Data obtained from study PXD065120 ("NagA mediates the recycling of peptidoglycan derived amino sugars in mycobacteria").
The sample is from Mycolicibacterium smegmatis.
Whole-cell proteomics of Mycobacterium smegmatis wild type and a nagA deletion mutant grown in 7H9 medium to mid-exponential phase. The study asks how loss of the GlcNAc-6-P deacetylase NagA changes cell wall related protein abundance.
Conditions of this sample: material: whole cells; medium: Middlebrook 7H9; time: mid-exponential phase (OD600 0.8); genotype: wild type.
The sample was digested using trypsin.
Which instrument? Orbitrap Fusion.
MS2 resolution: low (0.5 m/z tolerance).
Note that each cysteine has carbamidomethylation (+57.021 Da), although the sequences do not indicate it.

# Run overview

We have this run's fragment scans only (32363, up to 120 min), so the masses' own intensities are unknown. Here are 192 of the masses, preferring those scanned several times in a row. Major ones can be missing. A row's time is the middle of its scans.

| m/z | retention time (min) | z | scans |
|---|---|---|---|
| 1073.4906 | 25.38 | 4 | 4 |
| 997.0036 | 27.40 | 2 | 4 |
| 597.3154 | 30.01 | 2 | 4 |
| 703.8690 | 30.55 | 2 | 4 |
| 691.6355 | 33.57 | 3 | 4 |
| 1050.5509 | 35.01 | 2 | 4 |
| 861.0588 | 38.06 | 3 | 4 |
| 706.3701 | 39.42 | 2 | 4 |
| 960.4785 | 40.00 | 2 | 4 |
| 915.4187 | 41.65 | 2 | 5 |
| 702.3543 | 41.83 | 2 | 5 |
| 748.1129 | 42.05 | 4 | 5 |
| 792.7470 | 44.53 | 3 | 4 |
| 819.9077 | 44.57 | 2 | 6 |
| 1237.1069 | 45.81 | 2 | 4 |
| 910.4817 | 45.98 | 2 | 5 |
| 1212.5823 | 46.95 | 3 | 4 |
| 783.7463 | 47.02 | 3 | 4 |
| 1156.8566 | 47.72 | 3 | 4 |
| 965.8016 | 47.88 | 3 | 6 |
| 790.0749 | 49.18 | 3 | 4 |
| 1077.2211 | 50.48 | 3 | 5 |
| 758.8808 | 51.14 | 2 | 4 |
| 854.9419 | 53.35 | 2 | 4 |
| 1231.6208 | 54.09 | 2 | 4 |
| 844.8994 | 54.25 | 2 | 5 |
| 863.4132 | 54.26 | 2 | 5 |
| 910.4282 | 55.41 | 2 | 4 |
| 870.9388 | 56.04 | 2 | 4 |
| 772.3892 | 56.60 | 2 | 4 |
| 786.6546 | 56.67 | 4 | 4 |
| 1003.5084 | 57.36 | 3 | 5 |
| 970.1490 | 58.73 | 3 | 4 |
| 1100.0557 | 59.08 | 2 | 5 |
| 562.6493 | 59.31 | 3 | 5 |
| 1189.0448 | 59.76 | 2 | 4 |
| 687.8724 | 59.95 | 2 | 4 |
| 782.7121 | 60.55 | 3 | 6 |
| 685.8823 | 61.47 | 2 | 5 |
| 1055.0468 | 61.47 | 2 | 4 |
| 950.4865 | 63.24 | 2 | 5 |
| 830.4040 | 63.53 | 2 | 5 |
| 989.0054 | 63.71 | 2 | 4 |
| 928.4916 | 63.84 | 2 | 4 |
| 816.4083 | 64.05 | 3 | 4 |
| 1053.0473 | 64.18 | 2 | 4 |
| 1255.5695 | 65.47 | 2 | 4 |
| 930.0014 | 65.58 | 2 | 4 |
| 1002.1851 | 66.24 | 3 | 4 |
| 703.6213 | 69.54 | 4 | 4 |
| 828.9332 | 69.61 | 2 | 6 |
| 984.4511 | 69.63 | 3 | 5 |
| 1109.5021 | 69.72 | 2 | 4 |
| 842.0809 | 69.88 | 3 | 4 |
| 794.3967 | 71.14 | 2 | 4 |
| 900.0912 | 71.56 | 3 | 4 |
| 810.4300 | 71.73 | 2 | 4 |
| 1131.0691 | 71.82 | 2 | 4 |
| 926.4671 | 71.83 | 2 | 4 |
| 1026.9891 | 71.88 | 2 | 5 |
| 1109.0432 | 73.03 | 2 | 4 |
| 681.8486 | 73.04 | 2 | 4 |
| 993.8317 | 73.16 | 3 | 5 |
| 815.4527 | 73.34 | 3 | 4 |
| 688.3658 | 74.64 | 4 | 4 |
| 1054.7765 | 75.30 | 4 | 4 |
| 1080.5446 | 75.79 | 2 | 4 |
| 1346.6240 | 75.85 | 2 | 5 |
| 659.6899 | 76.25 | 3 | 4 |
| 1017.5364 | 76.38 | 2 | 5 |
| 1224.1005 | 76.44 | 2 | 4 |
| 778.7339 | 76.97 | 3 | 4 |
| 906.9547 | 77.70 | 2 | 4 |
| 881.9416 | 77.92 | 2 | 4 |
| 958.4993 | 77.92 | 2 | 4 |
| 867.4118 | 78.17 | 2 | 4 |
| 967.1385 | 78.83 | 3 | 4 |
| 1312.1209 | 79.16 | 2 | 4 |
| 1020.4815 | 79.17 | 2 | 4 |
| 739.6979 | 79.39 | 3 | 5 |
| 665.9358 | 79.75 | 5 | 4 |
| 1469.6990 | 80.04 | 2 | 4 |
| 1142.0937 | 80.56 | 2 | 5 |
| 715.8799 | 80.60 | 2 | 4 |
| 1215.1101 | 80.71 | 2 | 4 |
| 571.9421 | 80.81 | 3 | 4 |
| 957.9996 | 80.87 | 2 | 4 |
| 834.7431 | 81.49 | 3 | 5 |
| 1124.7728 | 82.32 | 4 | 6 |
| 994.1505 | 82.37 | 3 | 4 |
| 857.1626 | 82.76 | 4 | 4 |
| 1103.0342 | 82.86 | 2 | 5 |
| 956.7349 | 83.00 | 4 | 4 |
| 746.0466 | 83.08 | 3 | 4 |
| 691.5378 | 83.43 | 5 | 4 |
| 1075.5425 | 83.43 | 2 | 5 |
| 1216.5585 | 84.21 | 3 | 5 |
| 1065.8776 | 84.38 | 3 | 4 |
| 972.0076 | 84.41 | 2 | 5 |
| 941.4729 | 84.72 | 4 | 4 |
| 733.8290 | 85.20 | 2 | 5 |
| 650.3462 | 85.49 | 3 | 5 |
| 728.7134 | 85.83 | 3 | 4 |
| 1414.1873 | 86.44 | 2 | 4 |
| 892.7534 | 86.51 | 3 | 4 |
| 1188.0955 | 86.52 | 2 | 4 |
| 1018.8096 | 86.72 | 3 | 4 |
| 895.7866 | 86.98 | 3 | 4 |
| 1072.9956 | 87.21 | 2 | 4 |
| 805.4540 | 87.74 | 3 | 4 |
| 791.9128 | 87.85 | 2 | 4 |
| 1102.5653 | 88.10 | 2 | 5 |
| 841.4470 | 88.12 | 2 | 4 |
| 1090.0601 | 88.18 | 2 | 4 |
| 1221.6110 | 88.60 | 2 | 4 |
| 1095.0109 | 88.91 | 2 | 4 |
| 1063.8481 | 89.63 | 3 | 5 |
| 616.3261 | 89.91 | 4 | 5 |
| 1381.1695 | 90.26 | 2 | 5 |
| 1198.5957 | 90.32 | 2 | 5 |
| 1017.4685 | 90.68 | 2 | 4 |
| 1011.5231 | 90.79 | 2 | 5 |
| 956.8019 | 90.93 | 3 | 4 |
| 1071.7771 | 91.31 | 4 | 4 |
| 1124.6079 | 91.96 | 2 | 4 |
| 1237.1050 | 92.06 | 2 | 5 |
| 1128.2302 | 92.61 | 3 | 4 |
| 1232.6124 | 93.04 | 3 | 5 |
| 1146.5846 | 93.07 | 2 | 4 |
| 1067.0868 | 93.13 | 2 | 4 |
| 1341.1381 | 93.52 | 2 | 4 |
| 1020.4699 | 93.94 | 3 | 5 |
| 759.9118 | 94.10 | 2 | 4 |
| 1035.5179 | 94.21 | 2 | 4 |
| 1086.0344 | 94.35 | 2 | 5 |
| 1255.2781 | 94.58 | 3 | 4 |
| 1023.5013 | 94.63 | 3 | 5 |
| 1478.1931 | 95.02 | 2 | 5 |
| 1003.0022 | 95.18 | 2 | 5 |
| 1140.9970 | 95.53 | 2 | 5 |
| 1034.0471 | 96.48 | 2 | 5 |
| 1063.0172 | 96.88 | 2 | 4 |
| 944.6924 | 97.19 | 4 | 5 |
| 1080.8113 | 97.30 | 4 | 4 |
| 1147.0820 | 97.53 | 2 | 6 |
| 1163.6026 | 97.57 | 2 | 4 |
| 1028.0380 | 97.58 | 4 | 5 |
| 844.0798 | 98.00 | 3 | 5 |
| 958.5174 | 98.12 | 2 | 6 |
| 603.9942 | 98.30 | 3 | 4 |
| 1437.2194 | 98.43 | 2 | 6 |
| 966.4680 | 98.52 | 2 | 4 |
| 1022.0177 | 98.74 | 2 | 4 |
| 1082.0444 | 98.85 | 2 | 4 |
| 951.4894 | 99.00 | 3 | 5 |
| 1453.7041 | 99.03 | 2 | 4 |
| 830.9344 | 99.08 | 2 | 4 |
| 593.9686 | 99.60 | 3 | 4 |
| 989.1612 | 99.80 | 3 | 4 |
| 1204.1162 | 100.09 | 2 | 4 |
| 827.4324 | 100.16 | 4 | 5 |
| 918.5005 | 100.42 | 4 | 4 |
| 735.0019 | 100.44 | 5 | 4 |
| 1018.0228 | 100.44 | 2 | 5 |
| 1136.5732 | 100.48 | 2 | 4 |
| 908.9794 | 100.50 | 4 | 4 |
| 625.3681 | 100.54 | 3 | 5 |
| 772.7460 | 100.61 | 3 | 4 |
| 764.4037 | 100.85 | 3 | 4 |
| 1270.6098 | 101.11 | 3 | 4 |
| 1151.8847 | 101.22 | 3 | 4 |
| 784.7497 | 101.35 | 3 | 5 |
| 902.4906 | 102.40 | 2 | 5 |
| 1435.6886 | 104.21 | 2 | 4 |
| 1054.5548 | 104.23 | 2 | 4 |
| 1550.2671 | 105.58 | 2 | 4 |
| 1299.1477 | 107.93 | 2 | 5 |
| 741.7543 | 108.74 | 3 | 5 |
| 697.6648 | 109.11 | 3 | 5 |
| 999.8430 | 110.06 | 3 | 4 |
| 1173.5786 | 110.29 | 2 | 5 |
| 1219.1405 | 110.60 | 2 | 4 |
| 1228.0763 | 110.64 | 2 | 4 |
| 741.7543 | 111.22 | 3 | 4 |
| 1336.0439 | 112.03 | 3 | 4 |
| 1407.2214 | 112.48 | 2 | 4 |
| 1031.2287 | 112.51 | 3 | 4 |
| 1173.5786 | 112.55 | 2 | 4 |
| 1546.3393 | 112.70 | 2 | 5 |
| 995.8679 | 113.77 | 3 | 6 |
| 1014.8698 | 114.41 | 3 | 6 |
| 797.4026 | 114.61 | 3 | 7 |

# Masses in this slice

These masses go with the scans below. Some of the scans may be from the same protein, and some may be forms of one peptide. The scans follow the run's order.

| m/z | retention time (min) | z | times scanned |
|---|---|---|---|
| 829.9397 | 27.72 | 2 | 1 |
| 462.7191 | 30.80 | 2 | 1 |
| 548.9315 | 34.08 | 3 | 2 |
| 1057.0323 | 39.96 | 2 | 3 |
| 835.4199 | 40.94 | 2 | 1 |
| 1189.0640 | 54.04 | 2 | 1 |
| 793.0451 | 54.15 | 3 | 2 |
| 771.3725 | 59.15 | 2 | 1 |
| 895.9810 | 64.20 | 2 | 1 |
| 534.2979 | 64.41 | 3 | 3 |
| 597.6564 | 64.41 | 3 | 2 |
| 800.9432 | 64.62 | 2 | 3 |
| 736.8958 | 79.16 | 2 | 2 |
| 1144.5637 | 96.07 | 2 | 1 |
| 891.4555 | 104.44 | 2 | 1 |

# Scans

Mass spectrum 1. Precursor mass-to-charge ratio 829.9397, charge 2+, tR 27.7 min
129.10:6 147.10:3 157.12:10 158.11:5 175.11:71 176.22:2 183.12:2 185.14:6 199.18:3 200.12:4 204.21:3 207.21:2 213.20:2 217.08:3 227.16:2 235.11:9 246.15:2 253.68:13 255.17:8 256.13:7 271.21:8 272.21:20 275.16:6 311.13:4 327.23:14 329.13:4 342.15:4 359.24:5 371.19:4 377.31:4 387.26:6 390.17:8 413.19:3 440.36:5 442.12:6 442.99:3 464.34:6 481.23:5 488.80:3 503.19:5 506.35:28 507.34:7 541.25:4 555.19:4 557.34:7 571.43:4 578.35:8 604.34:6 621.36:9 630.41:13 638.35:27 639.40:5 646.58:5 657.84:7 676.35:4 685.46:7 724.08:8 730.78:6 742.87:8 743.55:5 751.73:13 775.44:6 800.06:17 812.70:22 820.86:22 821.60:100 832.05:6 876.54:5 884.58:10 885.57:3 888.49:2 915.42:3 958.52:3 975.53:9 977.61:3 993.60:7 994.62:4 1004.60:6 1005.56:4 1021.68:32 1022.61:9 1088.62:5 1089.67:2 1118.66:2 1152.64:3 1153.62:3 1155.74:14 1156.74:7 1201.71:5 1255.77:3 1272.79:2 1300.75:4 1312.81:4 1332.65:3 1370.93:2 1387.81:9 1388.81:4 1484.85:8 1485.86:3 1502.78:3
Potential peptides:
- RDSVILSLHPHNDR 0.99
From: 2-isopropylmalate synthase (leuA, I7GGA0)
Annotated peaks: 175.11: y1, 1021.68: b9, 638.35: y5, 820.86: parent-H2O^2, 272.21: b2, 884.58: b8, 157.12: y1-H2O, 621.36: y5-NH3, 975.53: y8, 1022.61: b9 iso1, 1387.81: y12, 742.87: b13^2 or y13-H2O^2, 1484.85: b13, 255.17: b2-NH3, 993.60: a9, 775.44: y6, 129.10: a1, 1004.60: b9-NH3, 387.26: y3-NH3, 639.40: y5 iso1, 440.36: b4-H2O, 359.24: b3, 1201.71: y10, 1088.62: y9, 342.15: b3-NH3, 571.43: b5, 1300.75: y11, 541.25: y4, 1005.56: b9-NH3 iso1, 1388.81: y12 iso1, 1502.78: y13, 958.52: y8-NH3, 885.57: b8 iso1, 1255.77: b11, 1118.66: b10, 888.49: y7, 1089.67: y9 iso1

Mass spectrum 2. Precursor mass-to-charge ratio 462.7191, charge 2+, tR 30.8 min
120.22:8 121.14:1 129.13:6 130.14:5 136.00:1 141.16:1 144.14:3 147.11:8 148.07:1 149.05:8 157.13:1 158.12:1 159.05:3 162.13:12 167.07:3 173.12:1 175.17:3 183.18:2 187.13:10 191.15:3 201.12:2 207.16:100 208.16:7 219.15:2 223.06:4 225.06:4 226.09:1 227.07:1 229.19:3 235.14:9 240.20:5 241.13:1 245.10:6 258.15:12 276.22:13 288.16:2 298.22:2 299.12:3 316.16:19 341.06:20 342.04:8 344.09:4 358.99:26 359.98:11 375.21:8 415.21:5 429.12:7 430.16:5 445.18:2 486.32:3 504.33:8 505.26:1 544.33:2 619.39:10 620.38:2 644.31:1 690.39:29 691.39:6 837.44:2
Potential peptides:
- SFADEVEK 0.99
From: 2-isopropylmalate synthase (leuA, I7GGA0)
Annotated peaks: 207.16: a2, 690.39: y6, 276.22: y2, 258.15: y2-H2O, 619.39: y5, 235.14: b2, 120.22: F immonium, 375.21: y3, 147.11: y1, 504.33: y4, 691.39: y6 iso1, 129.13: y1-H2O, 486.32: y4-H2O, 288.16: b3-H2O, 620.38: y5 iso1, 505.26: y4 iso1

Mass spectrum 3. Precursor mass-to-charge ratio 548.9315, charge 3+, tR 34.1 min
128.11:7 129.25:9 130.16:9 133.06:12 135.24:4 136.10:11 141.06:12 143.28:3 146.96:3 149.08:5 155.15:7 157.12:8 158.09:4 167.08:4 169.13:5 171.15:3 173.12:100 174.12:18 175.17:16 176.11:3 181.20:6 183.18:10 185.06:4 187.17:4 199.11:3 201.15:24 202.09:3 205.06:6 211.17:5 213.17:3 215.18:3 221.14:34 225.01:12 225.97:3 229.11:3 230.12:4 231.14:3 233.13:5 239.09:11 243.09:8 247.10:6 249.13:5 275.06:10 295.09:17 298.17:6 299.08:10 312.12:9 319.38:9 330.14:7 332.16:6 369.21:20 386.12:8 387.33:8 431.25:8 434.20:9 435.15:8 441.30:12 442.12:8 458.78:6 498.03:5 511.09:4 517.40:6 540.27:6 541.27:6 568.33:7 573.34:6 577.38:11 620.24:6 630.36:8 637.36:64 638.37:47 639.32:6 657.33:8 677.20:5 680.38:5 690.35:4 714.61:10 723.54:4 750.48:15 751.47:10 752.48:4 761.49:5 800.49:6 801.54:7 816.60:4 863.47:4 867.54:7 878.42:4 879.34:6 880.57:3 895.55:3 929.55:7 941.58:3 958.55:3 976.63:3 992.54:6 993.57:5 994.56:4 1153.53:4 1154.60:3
Potential peptides:
- TVEYCNQLPVHER 0.99
From: 2-isopropylmalate synthase (leuA, I7GGA0)
Annotated peaks: 173.12: a2, 637.36: y5, 221.14: y3^2, 201.15: b2, 175.17: y1, 750.48: y6, 441.30: y3, 136.10: Y immonium, 183.18: b2-H2O, 319.38: y5^2, 312.12: b3-H2O, 157.12: y1-H2O, 330.14: b3, 992.54: y8, 540.27: y4

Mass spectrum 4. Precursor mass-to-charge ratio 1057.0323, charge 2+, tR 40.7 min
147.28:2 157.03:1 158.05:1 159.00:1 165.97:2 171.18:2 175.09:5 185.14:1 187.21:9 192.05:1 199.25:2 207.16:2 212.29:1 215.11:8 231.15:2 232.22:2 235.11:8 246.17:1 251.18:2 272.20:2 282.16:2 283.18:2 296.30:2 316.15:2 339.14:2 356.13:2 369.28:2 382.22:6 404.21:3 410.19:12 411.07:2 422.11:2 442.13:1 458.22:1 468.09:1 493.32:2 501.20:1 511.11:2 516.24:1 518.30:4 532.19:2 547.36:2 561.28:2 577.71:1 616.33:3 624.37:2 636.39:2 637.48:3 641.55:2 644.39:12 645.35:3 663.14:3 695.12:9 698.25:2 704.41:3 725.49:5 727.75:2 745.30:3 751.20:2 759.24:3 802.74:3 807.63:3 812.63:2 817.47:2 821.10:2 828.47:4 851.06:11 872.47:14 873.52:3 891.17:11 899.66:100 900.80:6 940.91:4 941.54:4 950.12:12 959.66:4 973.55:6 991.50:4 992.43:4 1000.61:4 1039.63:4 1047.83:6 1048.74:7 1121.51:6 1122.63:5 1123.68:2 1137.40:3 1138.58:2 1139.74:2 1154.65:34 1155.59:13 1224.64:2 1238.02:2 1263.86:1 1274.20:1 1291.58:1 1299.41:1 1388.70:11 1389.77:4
Potential peptides:
- TITPPSGAPHPGQPAWNTQR 0.99
From: 2-isopropylmalate synthase (leuA, I7GGA0)
Annotated peaks: 899.66: y17^2, 1154.65: y10, 872.47: y7, 1155.59: y10 iso1, 950.12: y18^2, 1388.70: y12, 851.06: y16^2, 695.12: y12^2, 187.21: a2, 215.11: b2, 725.49: b8, 175.09: y1, 941.54: b10-H2O, 959.66: b10, 1389.77: y12 iso1, 1000.61: y8, 518.30: y4, 873.52: y7 iso1, 404.21: y3, 704.41: y5

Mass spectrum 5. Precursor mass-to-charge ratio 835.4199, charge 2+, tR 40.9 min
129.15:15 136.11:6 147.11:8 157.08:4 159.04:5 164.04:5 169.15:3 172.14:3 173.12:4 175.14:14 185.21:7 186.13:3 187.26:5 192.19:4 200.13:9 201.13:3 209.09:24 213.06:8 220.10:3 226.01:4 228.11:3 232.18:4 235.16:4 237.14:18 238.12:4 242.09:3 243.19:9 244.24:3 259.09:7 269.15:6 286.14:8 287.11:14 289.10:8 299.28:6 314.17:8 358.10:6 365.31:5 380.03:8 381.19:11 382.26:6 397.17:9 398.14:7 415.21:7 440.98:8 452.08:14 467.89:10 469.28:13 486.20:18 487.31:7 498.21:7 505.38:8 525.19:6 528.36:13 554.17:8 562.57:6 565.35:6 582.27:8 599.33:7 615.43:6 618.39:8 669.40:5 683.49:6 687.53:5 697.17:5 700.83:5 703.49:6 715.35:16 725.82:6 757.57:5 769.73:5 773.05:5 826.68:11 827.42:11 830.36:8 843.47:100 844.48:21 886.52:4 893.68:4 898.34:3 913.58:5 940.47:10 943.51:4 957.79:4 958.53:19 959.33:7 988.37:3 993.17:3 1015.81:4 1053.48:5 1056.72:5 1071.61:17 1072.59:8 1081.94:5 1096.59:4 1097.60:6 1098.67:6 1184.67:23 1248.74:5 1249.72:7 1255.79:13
Potential peptides:
- DGNQALIDPMSPQRK 0.99
From: 2-isopropylmalate synthase (leuA, I7GGA0)
Annotated peaks: 843.47: y7, 1184.67: y10, 844.48: y7 iso1, 958.53: y8, 486.20: b5, 1071.61: y9, 129.15: y1-H2O, 287.11: b3, 528.36: y4, 469.28: b5-NH3, 1255.79: y11, 827.42: b8, 826.68: parent-H2O^2, 940.47: y8-H2O, 397.17: b4-H2O, 286.14: y2-NH3, 147.11: y1, 582.27: b6-NH3, 1072.59: y9 iso1, 415.21: b4, 599.33: b6, 487.31: b5 iso1, 959.33: y8 iso1, 259.09: a3, 615.43: y5, 269.15: b3-H2O, 1053.48: y9-H2O, 173.12: b2

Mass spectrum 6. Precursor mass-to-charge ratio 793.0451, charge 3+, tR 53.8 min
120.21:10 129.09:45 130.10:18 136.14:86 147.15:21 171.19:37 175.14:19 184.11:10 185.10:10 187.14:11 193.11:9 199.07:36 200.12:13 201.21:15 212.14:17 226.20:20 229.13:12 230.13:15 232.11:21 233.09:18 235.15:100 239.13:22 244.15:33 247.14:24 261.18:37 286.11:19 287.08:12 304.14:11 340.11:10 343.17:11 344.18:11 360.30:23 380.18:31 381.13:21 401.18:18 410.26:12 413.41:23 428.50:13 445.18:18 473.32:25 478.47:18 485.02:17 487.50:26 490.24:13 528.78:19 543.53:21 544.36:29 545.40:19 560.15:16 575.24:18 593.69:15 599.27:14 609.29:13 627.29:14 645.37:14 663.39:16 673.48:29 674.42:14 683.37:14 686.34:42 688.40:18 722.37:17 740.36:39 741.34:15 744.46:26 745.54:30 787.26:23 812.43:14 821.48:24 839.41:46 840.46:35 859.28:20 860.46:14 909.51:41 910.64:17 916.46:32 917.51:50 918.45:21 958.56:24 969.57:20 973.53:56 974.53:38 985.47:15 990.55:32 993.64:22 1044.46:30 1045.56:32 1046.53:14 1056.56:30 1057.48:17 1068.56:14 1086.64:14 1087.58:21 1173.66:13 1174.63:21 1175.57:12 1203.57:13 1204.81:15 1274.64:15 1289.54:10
Potential peptides:
- HPYGGDLVYTAFSGSHQDAINK 0.99
From: 2-isopropylmalate synthase (leuA, I7GGA0)
Annotated peaks: 235.15: b2, 136.14: Y immonium, 839.41: b8, 129.09: y1-H2O, 909.51: b17^2, 740.36: b7, 261.18: y2, 244.15: y2-NH3, 990.55: y19^2, 380.18: b3-H2O, 1056.56: y10, 413.41: y7^2, 787.26: parent-H2O^3, 993.64: b19-H2O^2, 147.15: y1, 1174.63: b11, 969.57: y9, 528.78: y10^2, 688.40: y6, 445.18: y4, 1057.48: y10 iso1, 722.37: b7-H2O, 741.34: b7 iso1, 1274.64: y12, 627.29: b6, 599.27: a6, 1203.57: y11, 609.29: b6-H2O, 1175.57: b11 iso1, 120.21: F immonium

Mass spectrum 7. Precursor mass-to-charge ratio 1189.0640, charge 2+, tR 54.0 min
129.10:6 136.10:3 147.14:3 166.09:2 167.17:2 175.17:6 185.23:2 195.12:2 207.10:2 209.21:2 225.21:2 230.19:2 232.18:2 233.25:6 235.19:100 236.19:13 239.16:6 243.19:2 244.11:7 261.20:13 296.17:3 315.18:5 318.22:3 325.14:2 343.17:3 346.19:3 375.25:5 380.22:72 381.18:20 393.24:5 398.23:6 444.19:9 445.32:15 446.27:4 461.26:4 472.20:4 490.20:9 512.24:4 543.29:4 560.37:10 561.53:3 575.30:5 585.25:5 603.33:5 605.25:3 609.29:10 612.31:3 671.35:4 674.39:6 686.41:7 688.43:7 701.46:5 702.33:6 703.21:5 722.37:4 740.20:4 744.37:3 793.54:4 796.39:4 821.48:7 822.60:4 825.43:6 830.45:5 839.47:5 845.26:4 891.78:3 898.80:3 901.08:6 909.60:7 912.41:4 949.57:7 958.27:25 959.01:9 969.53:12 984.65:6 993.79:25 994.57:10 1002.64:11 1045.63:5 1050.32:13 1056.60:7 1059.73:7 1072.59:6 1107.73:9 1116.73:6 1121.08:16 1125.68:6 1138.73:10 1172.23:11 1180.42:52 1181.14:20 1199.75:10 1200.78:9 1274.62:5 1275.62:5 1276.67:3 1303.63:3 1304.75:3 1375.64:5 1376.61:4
The same neutral mass as scan 6, at another charge and at about the same time. Recurring here: that scan's b8, y1, y2, y4, y6, y9, y10 and y12.
Potential peptides:
- HPYGGDLVYTAFSGSHQDAINK 0.99
From: 2-isopropylmalate synthase (leuA, I7GGA0)
Annotated peaks: 235.19: b2, 380.22: b3-H2O, 1180.42: parent-H2O^2, 381.18: b3-H2O iso1, 445.32: y4, 261.20: y2, 969.53: y9, 1002.64: b9 or b19^2, 560.37: y5, 609.29: b6-H2O, 821.48: b8-H2O, 1056.60: y10, 688.43: y6, 825.43: y7, 398.23: b3, 1375.64: y13, 839.47: b8, 1274.62: y12, 822.60: b8-H2O iso1, 671.35: y6-NH3, 722.37: b7-H2O, 543.29: y5-NH3, 512.24: b5, 1376.61: y13 iso1, 446.27: y4 iso1, 912.41: y8, 561.53: y5 iso1, 136.10: Y immonium, 1303.63: b12-H2O, 147.14: y1, 1304.75: b12-H2O iso1, 243.19: y2-H2O, 207.10: a2

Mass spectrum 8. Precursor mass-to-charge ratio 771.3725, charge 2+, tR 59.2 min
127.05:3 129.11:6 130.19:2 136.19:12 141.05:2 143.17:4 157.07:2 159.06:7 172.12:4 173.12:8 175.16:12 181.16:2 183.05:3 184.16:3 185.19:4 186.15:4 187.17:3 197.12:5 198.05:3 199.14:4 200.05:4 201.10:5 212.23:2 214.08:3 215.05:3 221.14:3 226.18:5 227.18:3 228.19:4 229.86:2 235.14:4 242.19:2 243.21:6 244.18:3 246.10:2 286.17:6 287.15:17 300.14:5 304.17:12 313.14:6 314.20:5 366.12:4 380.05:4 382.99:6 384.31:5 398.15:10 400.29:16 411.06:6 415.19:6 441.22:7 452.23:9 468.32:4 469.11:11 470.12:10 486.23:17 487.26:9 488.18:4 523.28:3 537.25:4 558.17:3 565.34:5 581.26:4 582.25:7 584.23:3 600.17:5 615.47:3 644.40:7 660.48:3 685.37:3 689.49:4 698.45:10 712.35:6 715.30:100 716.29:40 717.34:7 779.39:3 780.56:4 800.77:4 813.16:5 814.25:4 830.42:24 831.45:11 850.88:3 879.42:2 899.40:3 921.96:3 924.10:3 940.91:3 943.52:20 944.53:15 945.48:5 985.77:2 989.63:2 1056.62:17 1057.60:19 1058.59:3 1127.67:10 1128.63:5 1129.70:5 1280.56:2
Compared with scan 5, the neutral mass is about 128.09 Da lighter. The peaks in common include that scan's b2, b3, b4 and b5. Shifted by that mass: that scan's y4 to 400.29 (y3 here), y7 to 715.30 (y6 here), y8 to 830.42 (y7 here), y9 to 943.52 (y8 here), y10 to 1056.62 (y9 here).
Potential peptides:
- DGNQALIDPMSPQR 0.99
From: 2-isopropylmalate synthase (leuA, I7GGA0)
Annotated peaks: 715.30: y6, 716.29: y6 iso1, 830.42: y7, 943.52: y8, 486.23: b5, 1056.62: y9, 287.15: b3, 400.29: y3, 944.53: y8 iso1, 175.16: y1, 831.45: y7 iso1, 469.11: b5-NH3, 398.15: b4-NH3, 1127.67: y10, 698.45: y6-NH3, 173.12: b2, 582.25: b6-NH3, 415.19: b4, 286.17: y2-NH3, 712.35: b7, 1128.63: y10 iso1, 468.32: b5-H2O, 581.26: b6-H2O

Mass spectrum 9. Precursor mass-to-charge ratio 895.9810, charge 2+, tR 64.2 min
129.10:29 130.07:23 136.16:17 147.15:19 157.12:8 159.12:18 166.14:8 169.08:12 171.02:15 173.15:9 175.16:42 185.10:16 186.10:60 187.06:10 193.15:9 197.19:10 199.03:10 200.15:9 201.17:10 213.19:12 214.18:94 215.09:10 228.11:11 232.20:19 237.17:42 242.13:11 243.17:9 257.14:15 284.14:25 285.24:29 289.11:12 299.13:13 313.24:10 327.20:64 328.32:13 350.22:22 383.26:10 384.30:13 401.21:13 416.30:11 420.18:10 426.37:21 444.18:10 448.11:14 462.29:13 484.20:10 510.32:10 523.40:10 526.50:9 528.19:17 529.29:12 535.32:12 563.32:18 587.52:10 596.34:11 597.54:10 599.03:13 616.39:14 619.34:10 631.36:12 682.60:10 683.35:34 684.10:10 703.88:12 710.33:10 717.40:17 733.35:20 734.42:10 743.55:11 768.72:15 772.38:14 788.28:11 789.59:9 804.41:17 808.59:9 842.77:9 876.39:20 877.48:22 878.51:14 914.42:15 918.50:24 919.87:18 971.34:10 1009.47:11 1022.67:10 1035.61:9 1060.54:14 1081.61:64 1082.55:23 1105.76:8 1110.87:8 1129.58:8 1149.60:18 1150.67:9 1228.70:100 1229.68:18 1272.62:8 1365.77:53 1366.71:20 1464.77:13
Potential peptides:
- NVIVHFYNSTSILQR 0.99
From: 2-isopropylmalate synthase (leuA, I7GGA0)
Annotated peaks: 1228.70: y10, 214.18: b2, 327.20: b3, 1081.61: y9, 186.10: a2, 1365.77: y11, 175.16: y1, 683.35: y11^2, 285.24: y2-H2O, 918.50: y8, 1082.55: y9 iso1, 426.37: b4, 1366.71: y11 iso1, 1229.68: y10 iso1, 563.32: b5, 136.16: Y immonium, 717.40: y6, 804.41: y7, 616.39: y5, 1464.77: y12, 535.32: a5, 416.30: y3, 197.19: b2-NH3, 710.33: b6, 789.59: y13^2, 157.12: y1-H2O

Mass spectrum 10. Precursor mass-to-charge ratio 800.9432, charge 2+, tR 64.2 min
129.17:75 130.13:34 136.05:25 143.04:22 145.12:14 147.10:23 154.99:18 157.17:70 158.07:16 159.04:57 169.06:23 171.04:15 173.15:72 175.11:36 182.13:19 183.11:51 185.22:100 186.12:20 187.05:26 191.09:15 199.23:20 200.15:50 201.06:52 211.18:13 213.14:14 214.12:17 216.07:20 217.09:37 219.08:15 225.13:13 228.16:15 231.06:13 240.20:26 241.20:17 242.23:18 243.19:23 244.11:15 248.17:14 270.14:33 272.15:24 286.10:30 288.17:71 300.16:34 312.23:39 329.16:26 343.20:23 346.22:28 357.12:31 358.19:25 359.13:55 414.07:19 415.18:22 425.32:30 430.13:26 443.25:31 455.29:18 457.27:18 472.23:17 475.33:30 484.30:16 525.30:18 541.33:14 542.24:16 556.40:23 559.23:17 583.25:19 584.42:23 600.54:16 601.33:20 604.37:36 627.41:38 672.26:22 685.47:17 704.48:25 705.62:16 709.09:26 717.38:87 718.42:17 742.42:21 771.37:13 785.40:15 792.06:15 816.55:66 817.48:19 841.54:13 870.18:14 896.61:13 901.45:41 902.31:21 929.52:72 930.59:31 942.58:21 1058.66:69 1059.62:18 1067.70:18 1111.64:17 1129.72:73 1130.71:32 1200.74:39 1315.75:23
Potential peptides:
- IATDAAELVLEEAKK 0.99
From: 2-isopropylmalate synthase (leuA, I7GGA0)
Annotated peaks: 185.22: b2, 717.38: y6, 129.17: y1-H2O, 1129.72: y10, 929.52: y8, 157.17: a2, 1058.66: y9, 816.55: y7, 1200.74: y11, 604.37: y5, 1130.71: y10 iso1, 930.59: y8 iso1, 286.10: b3, 475.33: y4, 346.22: y3, 709.09: y13^2, 147.10: y1, 1315.75: y12, 817.48: y7 iso1, 525.30: b6-H2O, 1059.62: y9 iso1, 457.27: y4-H2O, 718.42: y6 iso1, 472.23: b5, 1111.64: y10-H2O, 792.06: parent-H2O^2, 785.40: b8

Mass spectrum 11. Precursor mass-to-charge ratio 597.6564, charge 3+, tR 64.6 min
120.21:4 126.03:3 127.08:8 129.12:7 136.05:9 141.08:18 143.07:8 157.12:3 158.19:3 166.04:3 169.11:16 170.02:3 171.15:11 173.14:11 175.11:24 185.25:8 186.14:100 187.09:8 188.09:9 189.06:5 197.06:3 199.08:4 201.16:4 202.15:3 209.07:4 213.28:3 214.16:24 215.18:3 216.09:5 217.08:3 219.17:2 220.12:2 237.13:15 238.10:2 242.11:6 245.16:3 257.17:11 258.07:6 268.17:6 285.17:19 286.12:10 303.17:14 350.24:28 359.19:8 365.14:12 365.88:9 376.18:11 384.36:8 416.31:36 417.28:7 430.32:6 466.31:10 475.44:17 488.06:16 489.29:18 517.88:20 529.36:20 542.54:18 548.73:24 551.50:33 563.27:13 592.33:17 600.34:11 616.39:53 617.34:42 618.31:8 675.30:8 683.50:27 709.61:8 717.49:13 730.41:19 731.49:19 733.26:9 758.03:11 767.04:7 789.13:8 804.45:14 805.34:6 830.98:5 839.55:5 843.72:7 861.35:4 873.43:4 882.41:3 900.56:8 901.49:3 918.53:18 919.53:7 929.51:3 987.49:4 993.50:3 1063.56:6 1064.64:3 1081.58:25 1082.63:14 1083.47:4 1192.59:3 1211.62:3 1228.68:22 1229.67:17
The same neutral mass as scan 9, at another charge and at about the same time. The peaks in common include that scan's y3, y5, y6, y7, y8, y9, y10 and y11^2.
Potential peptides:
- NVIVHFYNSTSILQR 0.99
From: 2-isopropylmalate synthase (leuA, I7GGA0)
Annotated peaks: 186.14: a2, 616.39: y5, 416.31: y3, 683.50: y11^2, 1081.58: y9, 214.16: b2, 175.11: y1, 1228.68: y10, 529.36: y4, 285.17: y2-H2O, 918.53: y8, 489.29: y12^3, 1229.67: y10 iso1, 1082.63: y9 iso1, 303.17: y2, 804.45: y7, 717.49: y6, 563.27: b5, 136.05: Y immonium, 733.26: y12^2, 417.28: y3 iso1, 919.53: y8 iso1, 805.34: y7 iso1, 1063.56: y9-H2O, 987.49: b8, 120.21: F immonium, 873.43: b7, 1064.64: y9-H2O iso1, 157.12: y1-H2O, 1211.62: y10-NH3

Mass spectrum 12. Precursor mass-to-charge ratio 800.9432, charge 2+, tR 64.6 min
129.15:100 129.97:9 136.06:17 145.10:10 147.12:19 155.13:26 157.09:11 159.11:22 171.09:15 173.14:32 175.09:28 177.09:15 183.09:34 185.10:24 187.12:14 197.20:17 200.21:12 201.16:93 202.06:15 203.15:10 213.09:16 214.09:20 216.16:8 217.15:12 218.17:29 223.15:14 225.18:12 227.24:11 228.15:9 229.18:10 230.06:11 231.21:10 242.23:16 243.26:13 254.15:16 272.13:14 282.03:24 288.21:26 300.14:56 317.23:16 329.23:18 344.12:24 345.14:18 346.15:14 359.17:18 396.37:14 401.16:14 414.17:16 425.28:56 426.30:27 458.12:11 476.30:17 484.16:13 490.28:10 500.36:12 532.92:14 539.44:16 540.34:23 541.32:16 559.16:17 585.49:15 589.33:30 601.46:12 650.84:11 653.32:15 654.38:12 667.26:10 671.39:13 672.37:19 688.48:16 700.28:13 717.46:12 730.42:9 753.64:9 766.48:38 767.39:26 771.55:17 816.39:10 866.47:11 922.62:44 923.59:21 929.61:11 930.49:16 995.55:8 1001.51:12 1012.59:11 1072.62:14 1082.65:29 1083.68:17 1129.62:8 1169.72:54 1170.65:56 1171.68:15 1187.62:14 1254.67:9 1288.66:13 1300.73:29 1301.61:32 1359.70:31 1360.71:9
Potential peptides:
- KIATDAAELVLEEAK 0.99
From: 2-isopropylmalate synthase (leuA, I7GGA0)
Annotated peaks: 129.15: y1-H2O, 201.16: y2-NH3, 1359.70: y13, 589.33: y5, 218.17: y2, 214.09: a2, 147.12: y1, 329.23: y3-H2O, 476.30: y4, 688.48: y6, 414.17: b4, 242.23: b2, 930.49: y8, 653.32: b7-H2O, 396.37: b4-H2O, 1072.62: y10, 1187.62: y11, 1288.66: y12, 1001.51: y9, 225.18: b2-NH3, 200.21: y2-H2O, 1012.59: b10, 1360.71: y13 iso1, 1254.67: b12, 995.55: b10-NH3

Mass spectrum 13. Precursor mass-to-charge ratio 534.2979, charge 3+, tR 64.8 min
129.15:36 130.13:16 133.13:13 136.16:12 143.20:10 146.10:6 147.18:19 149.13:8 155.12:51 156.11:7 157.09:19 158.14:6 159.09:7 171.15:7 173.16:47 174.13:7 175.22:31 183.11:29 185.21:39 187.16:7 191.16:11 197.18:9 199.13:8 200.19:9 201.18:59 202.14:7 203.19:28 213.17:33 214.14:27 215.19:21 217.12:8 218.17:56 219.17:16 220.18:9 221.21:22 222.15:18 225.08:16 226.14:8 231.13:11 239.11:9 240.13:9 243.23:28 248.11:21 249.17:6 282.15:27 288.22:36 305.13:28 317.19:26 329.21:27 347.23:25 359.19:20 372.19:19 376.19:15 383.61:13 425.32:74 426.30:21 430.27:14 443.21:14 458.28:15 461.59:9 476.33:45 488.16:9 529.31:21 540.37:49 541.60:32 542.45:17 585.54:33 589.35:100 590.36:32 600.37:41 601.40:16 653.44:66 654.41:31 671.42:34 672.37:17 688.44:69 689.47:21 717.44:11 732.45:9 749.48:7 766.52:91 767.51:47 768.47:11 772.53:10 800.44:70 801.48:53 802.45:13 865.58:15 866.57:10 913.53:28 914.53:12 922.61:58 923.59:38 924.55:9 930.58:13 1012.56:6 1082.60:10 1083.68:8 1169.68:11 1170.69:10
Same neutral mass as scan 12, at another charge and at about the same time. Recurring here: that scan's b10, y1, y2, y4, y5, y6 and y8.
Potential peptides:
- KIATDAAELVLEEAK 0.99
From: 2-isopropylmalate synthase (leuA, I7GGA0)
Annotated peaks: 589.35: y5, 800.44: b8, 688.44: y6, 218.17: y2, 476.33: y4, 600.37: b6, 129.15: y1-H2O, 671.42: b7, 590.36: y5 iso1, 913.53: b9, 329.21: y3-H2O, 347.23: y3, 689.47: y6 iso1, 529.31: b5, 157.09: b3^2, 147.18: y1, 672.37: b7 iso1, 601.40: b6 iso1, 458.28: y4-H2O, 930.58: y8, 914.53: b9 iso1, 1169.68: y11-H2O, 200.19: y2-H2O, 1012.56: b10

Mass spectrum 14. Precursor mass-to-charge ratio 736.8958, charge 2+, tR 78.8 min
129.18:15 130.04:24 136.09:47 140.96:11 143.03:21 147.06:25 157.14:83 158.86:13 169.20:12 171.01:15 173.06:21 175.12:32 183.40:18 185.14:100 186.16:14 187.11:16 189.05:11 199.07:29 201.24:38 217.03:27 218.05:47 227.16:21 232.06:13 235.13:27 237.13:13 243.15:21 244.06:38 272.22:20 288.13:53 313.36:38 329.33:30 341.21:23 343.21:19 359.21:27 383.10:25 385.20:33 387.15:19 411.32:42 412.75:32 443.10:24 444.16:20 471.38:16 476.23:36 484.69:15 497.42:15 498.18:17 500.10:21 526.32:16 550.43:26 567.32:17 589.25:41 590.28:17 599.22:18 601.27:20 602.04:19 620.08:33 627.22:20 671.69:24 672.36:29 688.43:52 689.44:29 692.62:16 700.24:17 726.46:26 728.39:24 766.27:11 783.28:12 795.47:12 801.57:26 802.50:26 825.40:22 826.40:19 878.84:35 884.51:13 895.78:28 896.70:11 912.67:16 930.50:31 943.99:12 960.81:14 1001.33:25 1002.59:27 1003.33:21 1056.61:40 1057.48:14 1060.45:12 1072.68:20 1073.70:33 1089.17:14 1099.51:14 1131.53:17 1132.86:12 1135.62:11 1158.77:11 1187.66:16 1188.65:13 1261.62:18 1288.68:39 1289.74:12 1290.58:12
Against scan 10, the neutral mass is about 128.09 Da lighter. The peaks in common include scan 10's b2 and y1. Shifted by that mass: that scan's y3 to 218.05 (y2 here), y5 to 476.23 (y4 here), y6 to 589.25 (y5 here), y7 to 688.43 (y6 here), y8 to 801.57 (y7 here).
Potential peptides:
- IATDAAELVLEEAK 0.99
From: 2-isopropylmalate synthase (leuA, I7GGA0)
Annotated peaks: 185.14: b2, 157.14: a2, 688.43: y6, 218.05: y2, 589.25: y5, 1288.68: y12, 476.23: y4, 930.50: y8, 672.36: b7, 689.44: y6 iso1, 801.57: y7, 383.10: b4-H2O, 147.06: y1, 130.04: y1-NH3, 1072.68: y10, 590.28: y5 iso1, 1187.66: y11, 1188.65: y11 iso1, 884.51: b9, 1289.74: y12 iso1

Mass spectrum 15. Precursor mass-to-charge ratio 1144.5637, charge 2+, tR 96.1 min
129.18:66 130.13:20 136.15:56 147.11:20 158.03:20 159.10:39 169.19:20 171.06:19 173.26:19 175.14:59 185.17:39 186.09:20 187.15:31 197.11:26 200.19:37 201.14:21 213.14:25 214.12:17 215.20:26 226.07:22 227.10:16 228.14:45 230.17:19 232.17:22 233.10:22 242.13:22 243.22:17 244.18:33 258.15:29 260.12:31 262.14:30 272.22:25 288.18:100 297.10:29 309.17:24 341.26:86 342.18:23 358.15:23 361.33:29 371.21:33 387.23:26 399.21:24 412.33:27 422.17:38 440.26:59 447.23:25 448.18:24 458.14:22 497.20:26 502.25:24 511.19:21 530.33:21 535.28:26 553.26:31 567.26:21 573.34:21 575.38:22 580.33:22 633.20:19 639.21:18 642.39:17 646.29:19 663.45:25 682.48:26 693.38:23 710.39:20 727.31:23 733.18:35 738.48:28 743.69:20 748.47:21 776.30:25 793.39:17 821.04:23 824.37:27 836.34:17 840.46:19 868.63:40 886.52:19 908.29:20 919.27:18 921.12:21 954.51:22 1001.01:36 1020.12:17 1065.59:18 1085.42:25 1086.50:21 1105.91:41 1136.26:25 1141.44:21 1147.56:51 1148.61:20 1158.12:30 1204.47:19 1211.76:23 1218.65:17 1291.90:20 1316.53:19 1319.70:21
Potential peptides:
- TWPDKVIETAPMWCAVDLR 0.99
From: 2-isopropylmalate synthase (leuA, I7GGA0)
Annotated peaks: 288.18: y2 or b2, 175.14: y1, 1147.56: y9, 159.10: W immonium, 1001.01: y17^2 or b17^2, 260.12: a2, 502.25: y4, 727.31: b6, 1319.70: y11, 573.34: y5, 1148.61: y9 iso1, 710.39: b6-NH3, 840.46: b7, 1218.65: y10

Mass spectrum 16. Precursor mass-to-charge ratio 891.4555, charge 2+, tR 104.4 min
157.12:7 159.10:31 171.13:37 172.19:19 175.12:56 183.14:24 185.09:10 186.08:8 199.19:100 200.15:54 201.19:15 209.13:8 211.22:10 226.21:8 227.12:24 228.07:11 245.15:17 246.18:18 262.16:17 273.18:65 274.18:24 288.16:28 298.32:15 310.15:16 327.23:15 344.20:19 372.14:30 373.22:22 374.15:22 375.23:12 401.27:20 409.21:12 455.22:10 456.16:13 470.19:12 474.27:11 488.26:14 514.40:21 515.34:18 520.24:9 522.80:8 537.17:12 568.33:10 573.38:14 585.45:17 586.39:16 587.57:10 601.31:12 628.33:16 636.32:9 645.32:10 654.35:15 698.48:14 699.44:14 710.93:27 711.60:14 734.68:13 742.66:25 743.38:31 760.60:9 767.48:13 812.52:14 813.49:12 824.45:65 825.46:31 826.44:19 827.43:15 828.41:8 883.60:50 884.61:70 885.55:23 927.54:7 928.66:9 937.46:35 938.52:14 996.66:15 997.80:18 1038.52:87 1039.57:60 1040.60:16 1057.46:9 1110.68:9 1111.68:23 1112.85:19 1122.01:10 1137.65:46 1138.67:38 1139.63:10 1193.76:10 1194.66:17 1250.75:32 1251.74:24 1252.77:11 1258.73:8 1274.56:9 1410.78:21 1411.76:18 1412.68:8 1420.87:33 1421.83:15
Potential peptides:
- TGNVCLVTLGLNMFSR 0.99
From: 2-isopropylmalate synthase (leuA, I7GGA0)
Annotated peaks: 1038.52: y9, 273.18: b3, 824.45: y7, 1039.57: y9 iso1, 175.12: y1, 1137.65: y10, 1138.67: y10 iso1, 937.46: y8, 1250.75: y11, 825.46: y7 iso1, 159.10: b2, 372.14: b4, 1251.74: y11 iso1, 1111.68: b11-NH3, 1410.78: y12, 344.20: a4, 1112.85: b11-NH3 iso1, 1411.76: y12 iso1, 262.16: y2, 245.15: a3 or y2-NH3, 628.33: b6-NH3, 654.35: y5, 812.52: y14^2, 938.52: y8 iso1, 767.48: y6, 409.21: y3, 645.32: b6, 1110.68: b11-H2O, 636.32: y5-H2O, 157.12: y1-H2O

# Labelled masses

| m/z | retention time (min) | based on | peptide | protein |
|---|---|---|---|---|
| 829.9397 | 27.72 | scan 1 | RDSVILSLHPHNDR | leuA |
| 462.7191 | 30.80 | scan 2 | SFADEVEK | leuA |
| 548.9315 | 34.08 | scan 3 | TVEYCNQLPVHER | leuA |
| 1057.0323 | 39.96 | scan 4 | TITPPSGAPHPGQPAWNTQR | leuA |
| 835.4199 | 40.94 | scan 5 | DGNQALIDPMSPQRK | leuA |
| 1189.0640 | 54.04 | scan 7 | HPYGGDLVYTAFSGSHQDAINK | leuA |
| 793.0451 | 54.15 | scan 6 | HPYGGDLVYTAFSGSHQDAINK | leuA |
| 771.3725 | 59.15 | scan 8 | DGNQALIDPMSPQR | leuA |
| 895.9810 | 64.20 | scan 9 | NVIVHFYNSTSILQR | leuA |
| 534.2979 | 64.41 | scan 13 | KIATDAAELVLEEAK | leuA |
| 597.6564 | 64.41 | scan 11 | NVIVHFYNSTSILQR | leuA |
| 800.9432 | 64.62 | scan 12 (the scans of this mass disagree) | KIATDAAELVLEEAK | leuA |
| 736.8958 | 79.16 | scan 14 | IATDAAELVLEEAK | leuA |
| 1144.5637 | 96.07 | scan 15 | TWPDKVIETAPMWCAVDLR | leuA |
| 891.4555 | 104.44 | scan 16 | TGNVCLVTLGLNMFSR | leuA |

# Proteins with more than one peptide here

- Scans 1, 2, 3, 4, 5, 6, 7, 8, 9, 10, 11, 12, 13, 14, 15 and 16: 13 peptides of 2-isopropylmalate synthase (leuA, I7GGA0). These scans cover residues 16-35, 46-53, 60-93, 161-175, 188-203, 275-288, 317-332 and 349-383 of its 602 residues.